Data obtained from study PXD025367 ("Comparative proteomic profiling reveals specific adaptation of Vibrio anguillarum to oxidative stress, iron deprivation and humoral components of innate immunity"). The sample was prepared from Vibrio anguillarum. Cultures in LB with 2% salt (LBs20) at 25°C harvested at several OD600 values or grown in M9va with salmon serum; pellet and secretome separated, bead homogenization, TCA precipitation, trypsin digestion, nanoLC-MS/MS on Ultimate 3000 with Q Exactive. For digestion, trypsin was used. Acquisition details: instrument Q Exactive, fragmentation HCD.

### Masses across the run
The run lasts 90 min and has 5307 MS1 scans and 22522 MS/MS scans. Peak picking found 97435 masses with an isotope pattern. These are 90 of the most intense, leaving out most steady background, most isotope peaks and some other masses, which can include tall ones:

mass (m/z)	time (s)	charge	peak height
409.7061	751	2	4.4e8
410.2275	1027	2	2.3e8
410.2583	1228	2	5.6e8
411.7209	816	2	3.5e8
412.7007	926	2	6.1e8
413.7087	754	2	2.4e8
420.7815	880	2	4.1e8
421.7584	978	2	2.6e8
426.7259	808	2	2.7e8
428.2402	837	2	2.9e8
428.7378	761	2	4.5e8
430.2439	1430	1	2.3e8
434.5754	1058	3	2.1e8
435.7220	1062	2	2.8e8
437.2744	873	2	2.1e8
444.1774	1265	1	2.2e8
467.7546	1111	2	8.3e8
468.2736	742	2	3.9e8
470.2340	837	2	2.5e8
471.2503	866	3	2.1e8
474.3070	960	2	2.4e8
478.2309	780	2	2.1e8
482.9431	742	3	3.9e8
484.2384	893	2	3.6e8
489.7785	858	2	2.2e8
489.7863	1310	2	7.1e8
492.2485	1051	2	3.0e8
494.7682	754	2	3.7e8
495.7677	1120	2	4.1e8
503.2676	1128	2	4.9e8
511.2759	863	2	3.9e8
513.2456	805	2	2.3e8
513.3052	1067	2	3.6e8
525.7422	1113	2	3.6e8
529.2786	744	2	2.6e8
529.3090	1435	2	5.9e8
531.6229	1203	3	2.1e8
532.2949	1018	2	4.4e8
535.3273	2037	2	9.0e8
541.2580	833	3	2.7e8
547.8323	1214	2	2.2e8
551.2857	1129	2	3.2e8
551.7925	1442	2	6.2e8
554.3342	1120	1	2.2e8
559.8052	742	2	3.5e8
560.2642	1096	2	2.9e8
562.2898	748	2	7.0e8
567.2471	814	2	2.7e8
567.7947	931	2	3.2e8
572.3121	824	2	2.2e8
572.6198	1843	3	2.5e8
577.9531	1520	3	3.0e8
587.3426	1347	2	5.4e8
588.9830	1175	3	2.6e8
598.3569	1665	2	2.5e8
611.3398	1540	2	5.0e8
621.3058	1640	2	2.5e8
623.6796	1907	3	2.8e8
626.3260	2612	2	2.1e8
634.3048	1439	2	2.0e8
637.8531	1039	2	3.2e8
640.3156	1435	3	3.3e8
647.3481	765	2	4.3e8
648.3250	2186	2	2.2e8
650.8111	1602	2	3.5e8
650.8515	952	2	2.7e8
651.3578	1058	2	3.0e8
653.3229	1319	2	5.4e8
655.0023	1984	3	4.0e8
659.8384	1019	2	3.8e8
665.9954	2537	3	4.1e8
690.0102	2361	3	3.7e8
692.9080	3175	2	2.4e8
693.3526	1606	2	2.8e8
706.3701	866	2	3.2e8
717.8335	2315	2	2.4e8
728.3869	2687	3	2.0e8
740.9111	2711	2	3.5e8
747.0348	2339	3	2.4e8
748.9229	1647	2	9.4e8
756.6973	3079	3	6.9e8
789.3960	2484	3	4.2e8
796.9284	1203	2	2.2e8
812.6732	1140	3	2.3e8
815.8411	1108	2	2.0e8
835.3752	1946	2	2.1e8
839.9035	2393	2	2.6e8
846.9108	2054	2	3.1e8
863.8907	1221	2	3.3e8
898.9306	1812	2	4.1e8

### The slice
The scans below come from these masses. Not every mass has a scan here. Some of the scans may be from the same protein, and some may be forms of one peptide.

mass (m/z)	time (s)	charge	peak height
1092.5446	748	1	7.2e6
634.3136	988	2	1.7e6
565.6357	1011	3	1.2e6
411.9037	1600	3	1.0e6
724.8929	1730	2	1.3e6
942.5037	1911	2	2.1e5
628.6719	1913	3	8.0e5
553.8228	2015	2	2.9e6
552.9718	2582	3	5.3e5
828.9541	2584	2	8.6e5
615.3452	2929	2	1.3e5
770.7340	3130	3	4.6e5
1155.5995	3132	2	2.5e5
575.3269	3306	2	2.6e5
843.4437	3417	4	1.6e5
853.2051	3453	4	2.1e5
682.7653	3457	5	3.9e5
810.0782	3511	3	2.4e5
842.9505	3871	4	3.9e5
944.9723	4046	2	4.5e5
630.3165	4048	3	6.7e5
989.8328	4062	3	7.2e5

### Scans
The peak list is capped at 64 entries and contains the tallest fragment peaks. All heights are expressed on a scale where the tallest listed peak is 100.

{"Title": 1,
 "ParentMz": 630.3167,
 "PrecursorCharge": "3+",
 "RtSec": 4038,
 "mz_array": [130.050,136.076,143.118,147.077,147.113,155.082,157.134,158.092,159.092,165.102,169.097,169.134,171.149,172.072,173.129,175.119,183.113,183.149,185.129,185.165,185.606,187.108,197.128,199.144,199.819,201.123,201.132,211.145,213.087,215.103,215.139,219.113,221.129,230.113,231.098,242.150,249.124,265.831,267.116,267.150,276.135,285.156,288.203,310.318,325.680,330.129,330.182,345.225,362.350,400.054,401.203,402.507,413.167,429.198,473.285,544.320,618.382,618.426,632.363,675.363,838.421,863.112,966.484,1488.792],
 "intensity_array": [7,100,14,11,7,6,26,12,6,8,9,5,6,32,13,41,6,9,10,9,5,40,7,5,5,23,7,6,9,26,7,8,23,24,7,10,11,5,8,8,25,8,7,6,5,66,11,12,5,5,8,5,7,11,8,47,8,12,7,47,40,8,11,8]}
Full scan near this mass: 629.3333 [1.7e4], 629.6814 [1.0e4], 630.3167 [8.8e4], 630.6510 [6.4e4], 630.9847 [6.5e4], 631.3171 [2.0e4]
Matched peaks: y1 175.119, y2 288.203, y3 345.225, y4 473.285, y5 544.320, y6 675.363, y7 838.421, y8 966.484, b2 215.103, b3 330.129, b4 429.198, y1-NH3 158.092, a2 187.108, a4 401.203, int VV-CO 171.149, int VT-CO 173.129, int VT-H2O 183.113, int VV 199.144, int VT 201.123, int TF-CO 221.129, int TF 249.124, int FQ 276.135, imm(Y) 136.076
Possible sequences: {"VDDVVTFFQYMAQGLR": "99%"}

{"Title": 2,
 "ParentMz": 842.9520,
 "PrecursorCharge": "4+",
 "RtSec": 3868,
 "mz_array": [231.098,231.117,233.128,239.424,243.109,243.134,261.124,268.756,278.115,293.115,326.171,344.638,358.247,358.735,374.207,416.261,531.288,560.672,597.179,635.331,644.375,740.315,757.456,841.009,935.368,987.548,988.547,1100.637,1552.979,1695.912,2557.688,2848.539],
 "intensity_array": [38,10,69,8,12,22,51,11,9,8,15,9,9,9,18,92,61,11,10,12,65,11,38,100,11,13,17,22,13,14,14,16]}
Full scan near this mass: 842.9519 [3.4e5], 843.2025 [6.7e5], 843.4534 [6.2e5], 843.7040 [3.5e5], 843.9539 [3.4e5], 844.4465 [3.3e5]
Matched peaks: y3 416.261, y4 531.288, y5 644.375, y6 757.456, y8 987.548, y9 1100.637, b2 231.098, int PY-CO 233.128, int GAN 243.109, int IE 243.134, int PY 261.124, int GYG 278.115, int PYL 374.207
Possible sequences: {"ETHHFATLIGYGANAVNPYLVIETIIDLQR": "60%"}

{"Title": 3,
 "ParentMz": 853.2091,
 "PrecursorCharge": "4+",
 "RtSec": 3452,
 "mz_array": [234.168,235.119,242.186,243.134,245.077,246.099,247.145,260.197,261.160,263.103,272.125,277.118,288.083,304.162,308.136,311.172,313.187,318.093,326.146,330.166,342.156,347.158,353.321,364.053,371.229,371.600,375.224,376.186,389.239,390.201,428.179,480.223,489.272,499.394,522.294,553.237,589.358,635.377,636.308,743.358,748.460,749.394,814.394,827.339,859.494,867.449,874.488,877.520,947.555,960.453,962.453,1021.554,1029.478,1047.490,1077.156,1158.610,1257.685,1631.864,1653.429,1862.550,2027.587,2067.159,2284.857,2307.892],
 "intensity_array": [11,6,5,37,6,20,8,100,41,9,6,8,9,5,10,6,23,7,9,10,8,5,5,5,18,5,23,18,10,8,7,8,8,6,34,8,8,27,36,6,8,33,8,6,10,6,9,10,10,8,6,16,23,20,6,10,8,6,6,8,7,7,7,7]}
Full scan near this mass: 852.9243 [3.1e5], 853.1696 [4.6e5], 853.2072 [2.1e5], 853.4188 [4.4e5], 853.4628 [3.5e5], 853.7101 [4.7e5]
Matched peaks: y2 260.197, y3 375.224, y4 522.294, y5 635.377, y6 748.460, y8 947.555, b3 326.146, b5 480.223, b7 636.308, b8 749.394, y2-H2O 242.186, y7-NH3 859.494, b3-H2O 308.136, int PGVG 311.172, int LAQ 313.187, int SIE 330.166, int GLIS 371.229, int IFD 376.186, int LIFD 489.272
Possible sequences: {"HSTPGVGLISPPPHHDIYSIEDLAQLIFDLK": "90%"}
Probable co-eluting peptide: IFETNHAFSIESDDGVELFVHFGIDTVELK [z=4] - b2 261.160, y3 389.239, b3 390.201, y5 589.358, y8 874.488, b8 960.453, y9 1021.554, b9 1047.490, y10 1158.610, y11 1257.685

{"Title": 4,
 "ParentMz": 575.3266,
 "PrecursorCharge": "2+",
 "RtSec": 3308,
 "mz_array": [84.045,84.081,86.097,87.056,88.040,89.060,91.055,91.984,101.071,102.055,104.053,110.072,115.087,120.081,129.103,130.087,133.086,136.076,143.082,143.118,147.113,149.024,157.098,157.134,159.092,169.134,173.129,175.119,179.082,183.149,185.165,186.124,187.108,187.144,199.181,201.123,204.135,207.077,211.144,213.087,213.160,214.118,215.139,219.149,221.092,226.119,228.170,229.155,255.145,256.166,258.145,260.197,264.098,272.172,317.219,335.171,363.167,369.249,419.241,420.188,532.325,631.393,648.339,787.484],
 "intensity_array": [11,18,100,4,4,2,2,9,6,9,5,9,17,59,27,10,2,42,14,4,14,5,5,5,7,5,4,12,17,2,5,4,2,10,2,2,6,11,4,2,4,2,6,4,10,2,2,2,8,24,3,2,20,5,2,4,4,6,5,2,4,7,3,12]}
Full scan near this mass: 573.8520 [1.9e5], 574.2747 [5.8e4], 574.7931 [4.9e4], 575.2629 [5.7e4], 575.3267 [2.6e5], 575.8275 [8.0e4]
Matched peaks: y1 175.119, y2 272.172, y3 419.241, y4 532.325, y5 631.393, y7 787.484, b1 207.077, b2 264.098, b3 363.167, b4 420.188, y2-NH3 255.145, a1 179.082, a3 335.171, int GV-CO 129.103, int GV 157.098, int VL-CO 185.165, int VL 213.160, int GVG 214.118, int VGV 256.166, int GVVL 369.249, imm(L/I) 86.097, imm(F) 120.081, imm(Y) 136.076
Possible sequences: {"[Carbamyl]-YGVGVVLFPR": "85%"}

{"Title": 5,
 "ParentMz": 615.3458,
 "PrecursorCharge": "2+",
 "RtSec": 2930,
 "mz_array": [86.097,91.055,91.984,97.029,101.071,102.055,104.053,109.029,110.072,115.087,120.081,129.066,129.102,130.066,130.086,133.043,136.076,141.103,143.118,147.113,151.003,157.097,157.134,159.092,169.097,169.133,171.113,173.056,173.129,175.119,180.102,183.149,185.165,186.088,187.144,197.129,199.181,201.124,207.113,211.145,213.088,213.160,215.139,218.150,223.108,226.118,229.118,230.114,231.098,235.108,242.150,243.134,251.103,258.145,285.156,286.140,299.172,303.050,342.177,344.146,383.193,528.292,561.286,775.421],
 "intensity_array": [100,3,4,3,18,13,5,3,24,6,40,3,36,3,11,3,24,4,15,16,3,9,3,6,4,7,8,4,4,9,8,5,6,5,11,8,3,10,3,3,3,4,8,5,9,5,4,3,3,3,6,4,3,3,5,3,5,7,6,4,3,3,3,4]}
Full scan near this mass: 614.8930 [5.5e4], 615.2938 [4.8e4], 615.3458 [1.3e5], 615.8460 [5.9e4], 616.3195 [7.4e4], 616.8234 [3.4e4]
Matched peaks: y1 147.113, y2 218.150, y5 561.286, y7 775.421, b1 157.097, b2 285.156, b3 342.177, y1-NH3 130.086, y2-NH3 201.124, y10-H2O 2+ 528.292, a1 129.102, int QGL 299.172, int IDD 344.146, imm(L/I) 86.097, imm(Q) 101.071
Possible sequences: {"[Carbamyl]-IQGLTIDDIAK": "90%"}

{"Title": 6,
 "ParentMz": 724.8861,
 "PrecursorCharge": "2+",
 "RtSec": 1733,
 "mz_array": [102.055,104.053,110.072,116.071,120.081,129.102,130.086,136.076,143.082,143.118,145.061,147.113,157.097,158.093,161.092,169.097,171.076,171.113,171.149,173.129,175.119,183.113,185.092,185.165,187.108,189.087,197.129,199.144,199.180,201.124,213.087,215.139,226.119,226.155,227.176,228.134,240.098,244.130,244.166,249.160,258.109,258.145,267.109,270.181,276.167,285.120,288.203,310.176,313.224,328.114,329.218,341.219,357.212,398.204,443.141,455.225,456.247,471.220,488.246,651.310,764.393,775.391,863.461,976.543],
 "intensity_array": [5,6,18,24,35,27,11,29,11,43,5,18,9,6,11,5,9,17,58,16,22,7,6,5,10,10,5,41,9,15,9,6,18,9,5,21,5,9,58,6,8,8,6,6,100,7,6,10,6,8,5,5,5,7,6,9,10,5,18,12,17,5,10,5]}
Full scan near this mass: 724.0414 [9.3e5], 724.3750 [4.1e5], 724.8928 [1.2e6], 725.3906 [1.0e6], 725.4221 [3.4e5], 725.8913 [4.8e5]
Matched peaks: y1 175.119, y2 276.167, y4 488.246, y5 651.310, y6 764.393, y7 863.461, y8 976.543, b2 171.113, b3 258.145, y1-NH3 158.093, y4-NH3 471.220, b6-H2O 455.225, a2 143.118, imm(Y) 136.076
Possible sequences: {"GLSGGTLVLYPDTR": "90%"}

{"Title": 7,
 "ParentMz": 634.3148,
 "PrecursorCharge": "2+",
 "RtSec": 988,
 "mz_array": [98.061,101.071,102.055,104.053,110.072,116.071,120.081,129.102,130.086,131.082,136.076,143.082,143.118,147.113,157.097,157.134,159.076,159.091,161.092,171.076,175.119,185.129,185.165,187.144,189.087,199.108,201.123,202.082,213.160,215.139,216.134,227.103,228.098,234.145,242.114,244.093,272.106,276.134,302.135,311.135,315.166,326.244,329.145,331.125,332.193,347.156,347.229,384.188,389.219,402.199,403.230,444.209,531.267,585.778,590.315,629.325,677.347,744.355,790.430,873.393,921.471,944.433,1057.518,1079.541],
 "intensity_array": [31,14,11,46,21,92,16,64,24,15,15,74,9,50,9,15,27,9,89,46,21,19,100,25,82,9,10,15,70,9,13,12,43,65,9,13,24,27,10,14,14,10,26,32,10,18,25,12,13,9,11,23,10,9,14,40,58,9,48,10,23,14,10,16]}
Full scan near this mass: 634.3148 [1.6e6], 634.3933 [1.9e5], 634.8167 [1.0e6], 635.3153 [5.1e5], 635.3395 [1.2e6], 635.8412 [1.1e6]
Matched peaks: y1 147.113, y2 234.145, y3 347.229, y5 590.315, y6 677.347, y7 790.430, y8 921.471, y10 1079.541, b2 189.087, b4 347.156, y1-H2O 129.102, y1-NH3 130.086, y2-H2O 216.134, y10-H2O 2+ 531.267, b2-H2O 171.076, b3-H2O 228.098, b4-H2O 329.145, a2 161.092, int TG-CO 131.082, int TG 159.076, int LS 201.123, int SN 202.082, int NE 244.093, int LSN 315.166, int SNE 331.125, int LSNE 444.209, imm(E) 102.055, imm(M) 104.053
Possible sequences: {"STGTMLSNEISK": "99%"}

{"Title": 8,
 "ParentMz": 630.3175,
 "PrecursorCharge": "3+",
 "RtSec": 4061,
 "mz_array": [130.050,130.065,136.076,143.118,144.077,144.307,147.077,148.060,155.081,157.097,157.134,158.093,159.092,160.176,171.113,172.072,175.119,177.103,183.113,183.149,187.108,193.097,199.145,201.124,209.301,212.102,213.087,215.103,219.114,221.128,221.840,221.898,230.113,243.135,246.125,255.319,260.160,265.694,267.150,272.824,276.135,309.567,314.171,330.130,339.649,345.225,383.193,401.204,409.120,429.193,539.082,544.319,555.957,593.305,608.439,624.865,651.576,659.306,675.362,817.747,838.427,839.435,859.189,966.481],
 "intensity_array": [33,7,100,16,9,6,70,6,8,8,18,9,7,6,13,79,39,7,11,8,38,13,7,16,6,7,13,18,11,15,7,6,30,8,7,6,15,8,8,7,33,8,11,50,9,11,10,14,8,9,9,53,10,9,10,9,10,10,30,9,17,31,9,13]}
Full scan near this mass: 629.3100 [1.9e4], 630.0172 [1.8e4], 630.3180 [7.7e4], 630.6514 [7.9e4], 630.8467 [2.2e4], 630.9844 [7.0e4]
Same precursor as scan 1 and at about the same time. Recurring here: scan 1's b3, b4, y1, y3, y5, y6, y7 and y8.
Matched peaks: y1 175.119, y3 345.225, y5 544.319, y6 675.362, y7 838.427, y8 966.481, b2 215.103, b3 330.130, b4 429.193, y1-NH3 158.093, a2 187.108, a4 401.204, int DVV 314.171, imm(Y) 136.076
Possible sequences: {"VDDVVTFFQYMAQGLR": "99%"}

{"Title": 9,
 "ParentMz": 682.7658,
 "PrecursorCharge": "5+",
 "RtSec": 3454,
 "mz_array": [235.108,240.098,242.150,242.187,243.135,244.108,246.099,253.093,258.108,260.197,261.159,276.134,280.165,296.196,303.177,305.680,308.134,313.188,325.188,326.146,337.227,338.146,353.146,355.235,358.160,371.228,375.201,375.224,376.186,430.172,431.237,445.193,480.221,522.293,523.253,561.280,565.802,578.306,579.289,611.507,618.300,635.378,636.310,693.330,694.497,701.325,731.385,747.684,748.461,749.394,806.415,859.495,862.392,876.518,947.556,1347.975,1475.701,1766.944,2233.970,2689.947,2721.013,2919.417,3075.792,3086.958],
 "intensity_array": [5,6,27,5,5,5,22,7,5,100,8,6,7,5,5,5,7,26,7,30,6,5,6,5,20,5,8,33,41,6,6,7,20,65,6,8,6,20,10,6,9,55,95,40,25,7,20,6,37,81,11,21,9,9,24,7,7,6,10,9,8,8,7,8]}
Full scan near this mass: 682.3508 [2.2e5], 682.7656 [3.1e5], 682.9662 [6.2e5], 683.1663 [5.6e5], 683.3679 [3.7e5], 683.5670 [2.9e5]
Same neutral mass as scan 3, at another charge and at about the same time. Shared peaks include scan 3's b7, b8, y2, y3, y4, y5, y6 and y8.
Matched peaks: y2 260.197, y3 375.224, y4 522.293, y5 635.378, y6 748.461, y7 876.518, y8 947.556, b3 326.146, b5 480.221, b6 579.289, b7 636.310, b8 749.394, b8 2+ 375.201, y2-H2O 242.187, y7-NH3 859.495, b3-H2O 308.134, b6-H2O 561.280, b7-H2O 618.300, b8-H2O 731.385, int QL 242.150, int IE 243.135, int HD 253.093, int IF 261.159, int LAQ 313.188, int QLI 355.235, int IED 358.160, int GLIS 371.228, int IFD 376.186, int SIED 445.193
Possible sequences: {"HSTPGVGLISPPPHHDIYSIEDLAQLIFDLK": "90%"}

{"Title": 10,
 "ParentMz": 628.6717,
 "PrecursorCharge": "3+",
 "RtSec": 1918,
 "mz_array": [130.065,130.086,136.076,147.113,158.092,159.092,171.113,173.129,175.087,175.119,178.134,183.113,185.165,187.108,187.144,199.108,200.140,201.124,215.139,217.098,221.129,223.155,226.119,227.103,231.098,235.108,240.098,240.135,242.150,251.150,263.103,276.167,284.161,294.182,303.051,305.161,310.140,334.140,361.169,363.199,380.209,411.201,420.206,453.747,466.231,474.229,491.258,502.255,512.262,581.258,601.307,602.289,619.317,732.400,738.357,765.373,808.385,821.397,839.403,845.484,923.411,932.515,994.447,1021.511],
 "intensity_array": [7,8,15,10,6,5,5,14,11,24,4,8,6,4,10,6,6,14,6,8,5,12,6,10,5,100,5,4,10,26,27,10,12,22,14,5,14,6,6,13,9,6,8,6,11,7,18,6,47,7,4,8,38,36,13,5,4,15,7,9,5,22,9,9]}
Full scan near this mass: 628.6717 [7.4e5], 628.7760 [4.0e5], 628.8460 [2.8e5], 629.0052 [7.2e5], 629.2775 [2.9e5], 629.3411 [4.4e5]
Matched peaks: y1 175.119, y2 276.167, y3 363.199, y4 491.258, y5 619.317, y6 732.400, y7 845.484, y8 932.515, b2 251.150, b4 512.262, b5 2+ 305.161, b6 738.357, b7 839.403, b7 2+ 420.206, y1-NH3 158.092, y4-NH3 474.229, y5-H2O 601.307, y5-NH3 602.289, b3-H2O 380.209, b6-NH3 2+ 361.169, b7-H2O 821.397, b7-H2O 2+ 411.201, b9-H2O 1021.511, a2 223.155, int IS-CO 173.129, int IS-H2O 183.113, int TI-CO 187.144, int PE-CO 199.108, int IS 201.124, int TI 215.139, int PE 227.103, int ET 231.098, int LQ 242.150
Possible sequences: {"HLFNPETISLLQQSTR": "99%"}
Probable co-eluting peptide: DFADNLDGDFK [z=2] - y1 147.113, b2 263.103, y2 294.182, b3 334.140, y4 466.231, y5 581.258, y7 808.385, y8 923.411, y9 994.447

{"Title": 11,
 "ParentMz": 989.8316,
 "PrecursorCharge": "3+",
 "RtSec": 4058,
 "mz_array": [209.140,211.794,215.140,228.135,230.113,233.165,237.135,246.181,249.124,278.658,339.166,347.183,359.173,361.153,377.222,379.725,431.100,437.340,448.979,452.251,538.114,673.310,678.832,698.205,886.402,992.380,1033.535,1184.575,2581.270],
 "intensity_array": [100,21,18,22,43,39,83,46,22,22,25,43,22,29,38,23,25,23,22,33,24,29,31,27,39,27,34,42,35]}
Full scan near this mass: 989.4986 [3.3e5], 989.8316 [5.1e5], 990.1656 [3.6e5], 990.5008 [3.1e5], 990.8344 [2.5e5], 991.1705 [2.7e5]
Matched peaks: y2 246.181, y3 377.222, y9 1033.535, b2 237.135, b8 886.402, b11 1184.575, b3-H2O 347.183, a2 209.140, int LT 215.140, int VQ 228.135, int TQ 230.113, int FT 249.124, int QMV 359.173, int TQM 361.153
Possible sequences: {"HVQFTGSEVAQLFLDNFEANLTQMVK selected as M+1": "55%"}

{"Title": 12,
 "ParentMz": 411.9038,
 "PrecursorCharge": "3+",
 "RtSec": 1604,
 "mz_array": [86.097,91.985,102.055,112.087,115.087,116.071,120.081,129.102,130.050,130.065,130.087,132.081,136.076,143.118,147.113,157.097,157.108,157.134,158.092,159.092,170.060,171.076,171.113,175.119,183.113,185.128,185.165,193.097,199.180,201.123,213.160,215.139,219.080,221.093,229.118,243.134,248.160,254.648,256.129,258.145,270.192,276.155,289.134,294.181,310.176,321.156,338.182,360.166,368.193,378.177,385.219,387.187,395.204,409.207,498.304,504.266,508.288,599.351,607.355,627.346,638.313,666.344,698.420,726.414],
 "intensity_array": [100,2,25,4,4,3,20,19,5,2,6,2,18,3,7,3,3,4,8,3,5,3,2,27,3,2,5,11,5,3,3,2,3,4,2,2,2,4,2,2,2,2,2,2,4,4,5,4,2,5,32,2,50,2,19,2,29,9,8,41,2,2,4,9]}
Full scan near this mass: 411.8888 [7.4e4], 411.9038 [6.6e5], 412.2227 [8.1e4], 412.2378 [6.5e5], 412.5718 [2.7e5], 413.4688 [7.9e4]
Matched peaks: y1 175.119, y2 338.182, y3 395.204, y4 508.288, y4 2+ 254.648, y5 607.355, b2 270.192, b3 385.219, b4 498.304, b5 627.346, b6 726.414, y1-H2O 157.108, y1-NH3 158.092, y2-NH3 321.156, y3-NH3 378.177, b3-NH3 368.193, a5 599.351, a6 698.420, int LG-CO 143.118, int LG 171.113, int VL-CO 185.165, int GY-CO 193.097, int LD-CO 201.123, int VL 213.160, int LE-CO 215.139, int GY 221.093, int LD 229.118, int LE 243.134, imm(L/I) 86.097, imm(E) 102.055, imm(R-NH3) 112.087, imm(Y) 136.076
Possible sequences: {"RLDLEVLGYR": "99%"}

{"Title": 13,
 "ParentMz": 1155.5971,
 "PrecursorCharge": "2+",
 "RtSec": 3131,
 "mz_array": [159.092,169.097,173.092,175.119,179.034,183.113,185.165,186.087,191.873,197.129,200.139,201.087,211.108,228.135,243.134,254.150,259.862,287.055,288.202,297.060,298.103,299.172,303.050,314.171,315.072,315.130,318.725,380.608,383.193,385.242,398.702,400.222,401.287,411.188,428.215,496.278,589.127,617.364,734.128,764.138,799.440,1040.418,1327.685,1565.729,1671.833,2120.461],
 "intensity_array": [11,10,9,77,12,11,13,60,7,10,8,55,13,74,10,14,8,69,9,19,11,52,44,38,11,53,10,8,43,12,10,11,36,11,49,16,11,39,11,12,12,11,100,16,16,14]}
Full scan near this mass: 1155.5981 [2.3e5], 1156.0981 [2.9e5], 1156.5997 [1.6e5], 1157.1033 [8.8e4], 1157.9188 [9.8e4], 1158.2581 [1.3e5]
Matched peaks: y1 175.119, y2 288.202, y3 401.287, y5 617.364, y11 1327.685, b2 228.135, b3 299.172, b4 428.215, b2-NH3 211.108, b4-NH3 411.188, a2 200.139, a4 400.222, int AE-CO 173.092, int NA 186.087, int AE 201.087, int EL 243.134, int AEL 314.171, int NAE 315.130
Possible sequences: {"LNAELVDLDPLQQEDTDLLR": "90%"}

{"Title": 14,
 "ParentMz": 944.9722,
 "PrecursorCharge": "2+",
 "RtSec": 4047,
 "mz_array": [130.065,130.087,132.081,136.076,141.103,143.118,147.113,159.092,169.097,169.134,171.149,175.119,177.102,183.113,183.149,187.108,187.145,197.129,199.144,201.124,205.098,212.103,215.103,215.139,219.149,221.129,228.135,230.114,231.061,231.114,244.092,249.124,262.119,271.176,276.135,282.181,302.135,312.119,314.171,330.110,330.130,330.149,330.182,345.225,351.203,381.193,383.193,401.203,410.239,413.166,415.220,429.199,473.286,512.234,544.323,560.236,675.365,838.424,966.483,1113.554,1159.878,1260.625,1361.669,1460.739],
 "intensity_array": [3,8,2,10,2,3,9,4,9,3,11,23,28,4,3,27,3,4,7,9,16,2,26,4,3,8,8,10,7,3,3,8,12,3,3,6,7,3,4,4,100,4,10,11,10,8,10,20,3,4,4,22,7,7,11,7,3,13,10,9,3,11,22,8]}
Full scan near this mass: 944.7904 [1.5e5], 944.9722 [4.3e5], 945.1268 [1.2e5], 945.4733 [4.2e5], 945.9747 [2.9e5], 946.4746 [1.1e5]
Same neutral mass as scan 8, in a different charge state and at about the same time. The peaks in common include that scan's b3, b4, y1, y3, y5, y6, y7 and y8.
Matched peaks: y1 175.119, y3 345.225, y4 473.286, y5 544.323, y6 675.365, y7 838.424, y8 966.483, y9 1113.554, y10 1260.625, y11 1361.669, y12 1460.739, b2 215.103, b3 330.130, b4 429.199, y2-NH3 271.176, b3-H2O 312.119, a2 187.108, a3 302.135, a4 401.203, int VV-CO 171.149, int VT-H2O 183.113, int VV 199.144, int VT 201.124, int TF-CO 221.129, int DD 231.061, int TF-H2O 231.114, int TF 249.124, int FQ 276.135, int DVV 314.171, int DVVT 415.220, imm(Y) 136.076
Possible sequences: {"VDDVVTFFQYMAQGLR": "99%"}

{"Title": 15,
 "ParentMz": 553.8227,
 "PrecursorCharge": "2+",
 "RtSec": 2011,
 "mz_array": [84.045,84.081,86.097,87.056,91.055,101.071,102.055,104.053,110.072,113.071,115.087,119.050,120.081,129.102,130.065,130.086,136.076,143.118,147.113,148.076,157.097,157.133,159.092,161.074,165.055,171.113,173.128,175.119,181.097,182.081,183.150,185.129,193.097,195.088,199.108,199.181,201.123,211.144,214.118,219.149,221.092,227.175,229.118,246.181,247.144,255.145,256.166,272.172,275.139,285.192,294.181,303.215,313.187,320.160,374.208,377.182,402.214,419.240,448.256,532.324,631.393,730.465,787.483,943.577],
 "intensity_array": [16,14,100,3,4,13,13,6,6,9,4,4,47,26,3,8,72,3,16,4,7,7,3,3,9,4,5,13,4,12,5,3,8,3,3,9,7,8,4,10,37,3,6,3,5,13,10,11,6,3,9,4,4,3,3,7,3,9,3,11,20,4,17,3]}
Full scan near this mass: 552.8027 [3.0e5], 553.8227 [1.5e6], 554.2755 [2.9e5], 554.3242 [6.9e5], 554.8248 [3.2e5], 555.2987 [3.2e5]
Relative to scan 4, this peptide measures about 43.01 Da lighter. Recurring here: scan 4's y1, y2, y3, y4, y5 and y7. Shifted by that mass: that scan's b2 to 221.092, b3 to 320.160, b4 to 377.182.
Matched peaks: y1 175.119, y2 272.172, y3 419.240, y4 532.324, y5 631.393, y6 730.465, y7 787.483, y9 943.577, b2 221.092, b3 320.160, b4 377.182, y2-NH3 255.145, y3-NH3 402.214, a2 193.097, int GV-CO 129.102, int GV 157.097, int GVG 214.118, int VGV 256.166, int GVGV 313.187, imm(L/I) 86.097, imm(F) 120.081, imm(Y) 136.076
Possible sequences: {"YGVGVVLFPR": "99%"}

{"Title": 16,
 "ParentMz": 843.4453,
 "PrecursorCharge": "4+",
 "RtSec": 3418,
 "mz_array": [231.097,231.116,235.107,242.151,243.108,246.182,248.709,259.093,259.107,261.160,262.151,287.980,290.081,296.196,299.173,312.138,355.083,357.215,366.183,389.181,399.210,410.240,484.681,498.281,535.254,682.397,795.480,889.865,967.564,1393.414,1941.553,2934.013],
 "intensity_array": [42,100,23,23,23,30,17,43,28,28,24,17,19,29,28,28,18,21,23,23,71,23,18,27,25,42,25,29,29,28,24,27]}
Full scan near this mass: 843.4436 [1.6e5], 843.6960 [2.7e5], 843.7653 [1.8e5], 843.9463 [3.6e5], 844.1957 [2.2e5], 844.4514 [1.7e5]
Matched peaks: y2 262.151, y3 399.210, y4 498.281, y6 682.397, y7 795.480, y9 967.564, b3 299.173, int TALA 357.215, int PQY 389.181
Possible sequences: {"GQLTTEQVPQYFLDLQNPTMVTALALVHSR": "60%"}

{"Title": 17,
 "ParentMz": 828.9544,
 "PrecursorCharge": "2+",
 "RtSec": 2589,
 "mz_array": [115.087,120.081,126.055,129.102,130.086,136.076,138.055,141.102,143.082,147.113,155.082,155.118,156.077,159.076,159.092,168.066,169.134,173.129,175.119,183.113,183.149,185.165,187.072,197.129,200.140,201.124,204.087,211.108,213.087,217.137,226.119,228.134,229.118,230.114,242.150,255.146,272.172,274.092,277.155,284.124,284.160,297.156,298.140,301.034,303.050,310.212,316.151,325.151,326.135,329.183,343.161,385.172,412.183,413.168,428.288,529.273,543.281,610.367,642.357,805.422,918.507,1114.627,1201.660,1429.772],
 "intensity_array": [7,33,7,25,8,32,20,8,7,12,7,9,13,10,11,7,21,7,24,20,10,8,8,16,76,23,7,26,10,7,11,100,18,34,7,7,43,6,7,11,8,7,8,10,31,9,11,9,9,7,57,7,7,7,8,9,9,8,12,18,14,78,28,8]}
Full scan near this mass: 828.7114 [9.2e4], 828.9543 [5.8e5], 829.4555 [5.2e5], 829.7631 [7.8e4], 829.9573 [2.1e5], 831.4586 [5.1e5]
Matched peaks: y1 175.119, y2 272.172, y4 529.273, y5 642.357, y6 805.422, y7 918.507, y9 1114.627, y10 1201.660, y12 1429.772, b2 228.134, b3 343.161, b5 543.281, y2-NH3 255.146, b2-NH3 211.108, b3-H2O 325.151, b3-NH3 326.135, a2 200.140, int PV-CO 169.134, int LS-CO 173.129, int LS-H2O 183.113, int PV 197.129, int LS 201.124, int LD 229.118, int IQ 242.150, int LY 277.155, int SPV 284.160, int DLS-H2O 298.140, int PVL 310.212, int DLS 316.151, imm(Y) 136.076
Possible sequences: {"NLDLSPVLYIQEPR": "99%"}

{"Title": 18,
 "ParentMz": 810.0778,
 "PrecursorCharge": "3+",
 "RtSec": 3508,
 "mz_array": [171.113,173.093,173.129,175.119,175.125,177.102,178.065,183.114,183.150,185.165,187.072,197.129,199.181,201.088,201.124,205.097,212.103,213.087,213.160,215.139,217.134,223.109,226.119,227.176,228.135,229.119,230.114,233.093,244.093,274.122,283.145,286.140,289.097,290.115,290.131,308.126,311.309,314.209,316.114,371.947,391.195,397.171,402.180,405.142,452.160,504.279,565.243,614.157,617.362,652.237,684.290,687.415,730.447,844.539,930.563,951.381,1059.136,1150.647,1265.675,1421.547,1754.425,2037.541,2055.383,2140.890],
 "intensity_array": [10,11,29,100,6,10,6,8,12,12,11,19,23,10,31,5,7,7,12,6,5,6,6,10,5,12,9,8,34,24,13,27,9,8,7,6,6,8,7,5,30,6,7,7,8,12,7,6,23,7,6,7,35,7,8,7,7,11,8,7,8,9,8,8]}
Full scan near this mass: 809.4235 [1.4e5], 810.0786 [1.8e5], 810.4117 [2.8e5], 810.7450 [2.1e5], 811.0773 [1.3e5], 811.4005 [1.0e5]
Matched peaks: y1 175.119, y3 391.195, y4 504.279, y5 617.362, y6 730.447, y8 930.563, y10 1150.647, y11 1265.675, b2 274.122, b3 402.180, b4 565.243, b8 951.381, int DAV 286.140, int GYS-H2O 290.115, int GYS 308.126, int SII 314.209, int AED 316.114, int C[Carbamidomethyl]QY 452.160
Possible sequences: {"IC[Carbamidomethyl]QYAEDAVIDGYSIILLTDR": "99%"}

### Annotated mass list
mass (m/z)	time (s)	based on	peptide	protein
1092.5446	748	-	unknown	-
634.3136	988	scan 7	STGTMLSNEISK	Glutamate synthase [NADPH] large chain (A0AAW4BEL0)
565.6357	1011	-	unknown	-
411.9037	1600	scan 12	RLDLEVLGYR	Glutamate synthase [NADPH] large chain (A0AAW4BEL0)
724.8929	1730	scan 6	GLSGGTLVLYPDTR	Glutamate synthase [NADPH] large chain (A0AAW4BEL0)
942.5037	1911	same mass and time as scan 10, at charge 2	HLFNPETISLLQQSTR	Glutamate synthase [NADPH] large chain (A0AAW4BEL0)
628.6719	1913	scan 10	HLFNPETISLLQQSTR	Glutamate synthase [NADPH] large chain (A0AAW4BEL0)
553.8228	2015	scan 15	YGVGVVLFPR	Glutamate synthase [NADPH] large chain (A0AAW4BEL0)
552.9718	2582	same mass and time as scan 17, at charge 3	NLDLSPVLYIQEPR	Glutamate synthase [NADPH] large chain (A0AAW4BEL0)
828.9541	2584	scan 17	NLDLSPVLYIQEPR	Glutamate synthase [NADPH] large chain (A0AAW4BEL0)
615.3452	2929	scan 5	[Carbamyl]-IQGLTIDDIAK	Glutamate synthase [NADPH] large chain (A0AAW4BEL0)
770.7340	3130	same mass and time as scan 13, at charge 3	LNAELVDLDPLQQEDTDLLR	Glutamate synthase [NADPH] large chain (A0AAW4BEL0)
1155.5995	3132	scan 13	LNAELVDLDPLQQEDTDLLR	Glutamate synthase [NADPH] large chain (A0AAW4BEL0)
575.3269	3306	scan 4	[Carbamyl]-YGVGVVLFPR	Glutamate synthase [NADPH] large chain (A0AAW4BEL0)
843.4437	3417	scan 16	GQLTTEQVPQYFLDLQNPTMVTALALVHSR (uncertain)	Glutamate synthase [NADPH] large chain (A0AAW4BEL0), if the peptide is right
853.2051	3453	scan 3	HSTPGVGLISPPPHHDIYSIEDLAQLIFDLK	Glutamate synthase [NADPH] large chain (A0AAW4BEL0)
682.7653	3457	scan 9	HSTPGVGLISPPPHHDIYSIEDLAQLIFDLK	Glutamate synthase [NADPH] large chain (A0AAW4BEL0)
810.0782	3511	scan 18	IC[Carbamidomethyl]QYAEDAVIDGYSIILLTDR	Glutamate synthase [NADPH] large chain (A0AAW4BEL0)
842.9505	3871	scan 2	ETHHFATLIGYGANAVNPYLVIETIIDLQR (uncertain)	Glutamate synthase [NADPH] large chain (A0AAW4BEL0), if the peptide is right
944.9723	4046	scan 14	VDDVVTFFQYMAQGLR	Glutamate synthase [NADPH] large chain (A0AAW4BEL0)
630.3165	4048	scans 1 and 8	VDDVVTFFQYMAQGLR	Glutamate synthase [NADPH] large chain (A0AAW4BEL0)
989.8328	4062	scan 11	HVQFTGSEVAQLFLDNFEANLTQMVK selected as M+1 (uncertain)	Glutamate synthase [NADPH] large chain (A0AAW4BEL0), if the peptide is right

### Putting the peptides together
- Scans 1, 3, 4, 5, 6, 7, 8, 9, 10, 12, 13, 14, 15, 17 and 18: 11 peptides of Glutamate synthase [NADPH] large chain (ERJ77_13185, A0AAW4BEL0). These scans cover residues 92-101, 119-128, 613-633, 771-781, 816-831, 989-1019, 1163-1178, 1212-1225, 1274-1285, 1331-1344 and 1437-1456 of its 1515 residues. Scans 2, 11 and 16 may belong here too.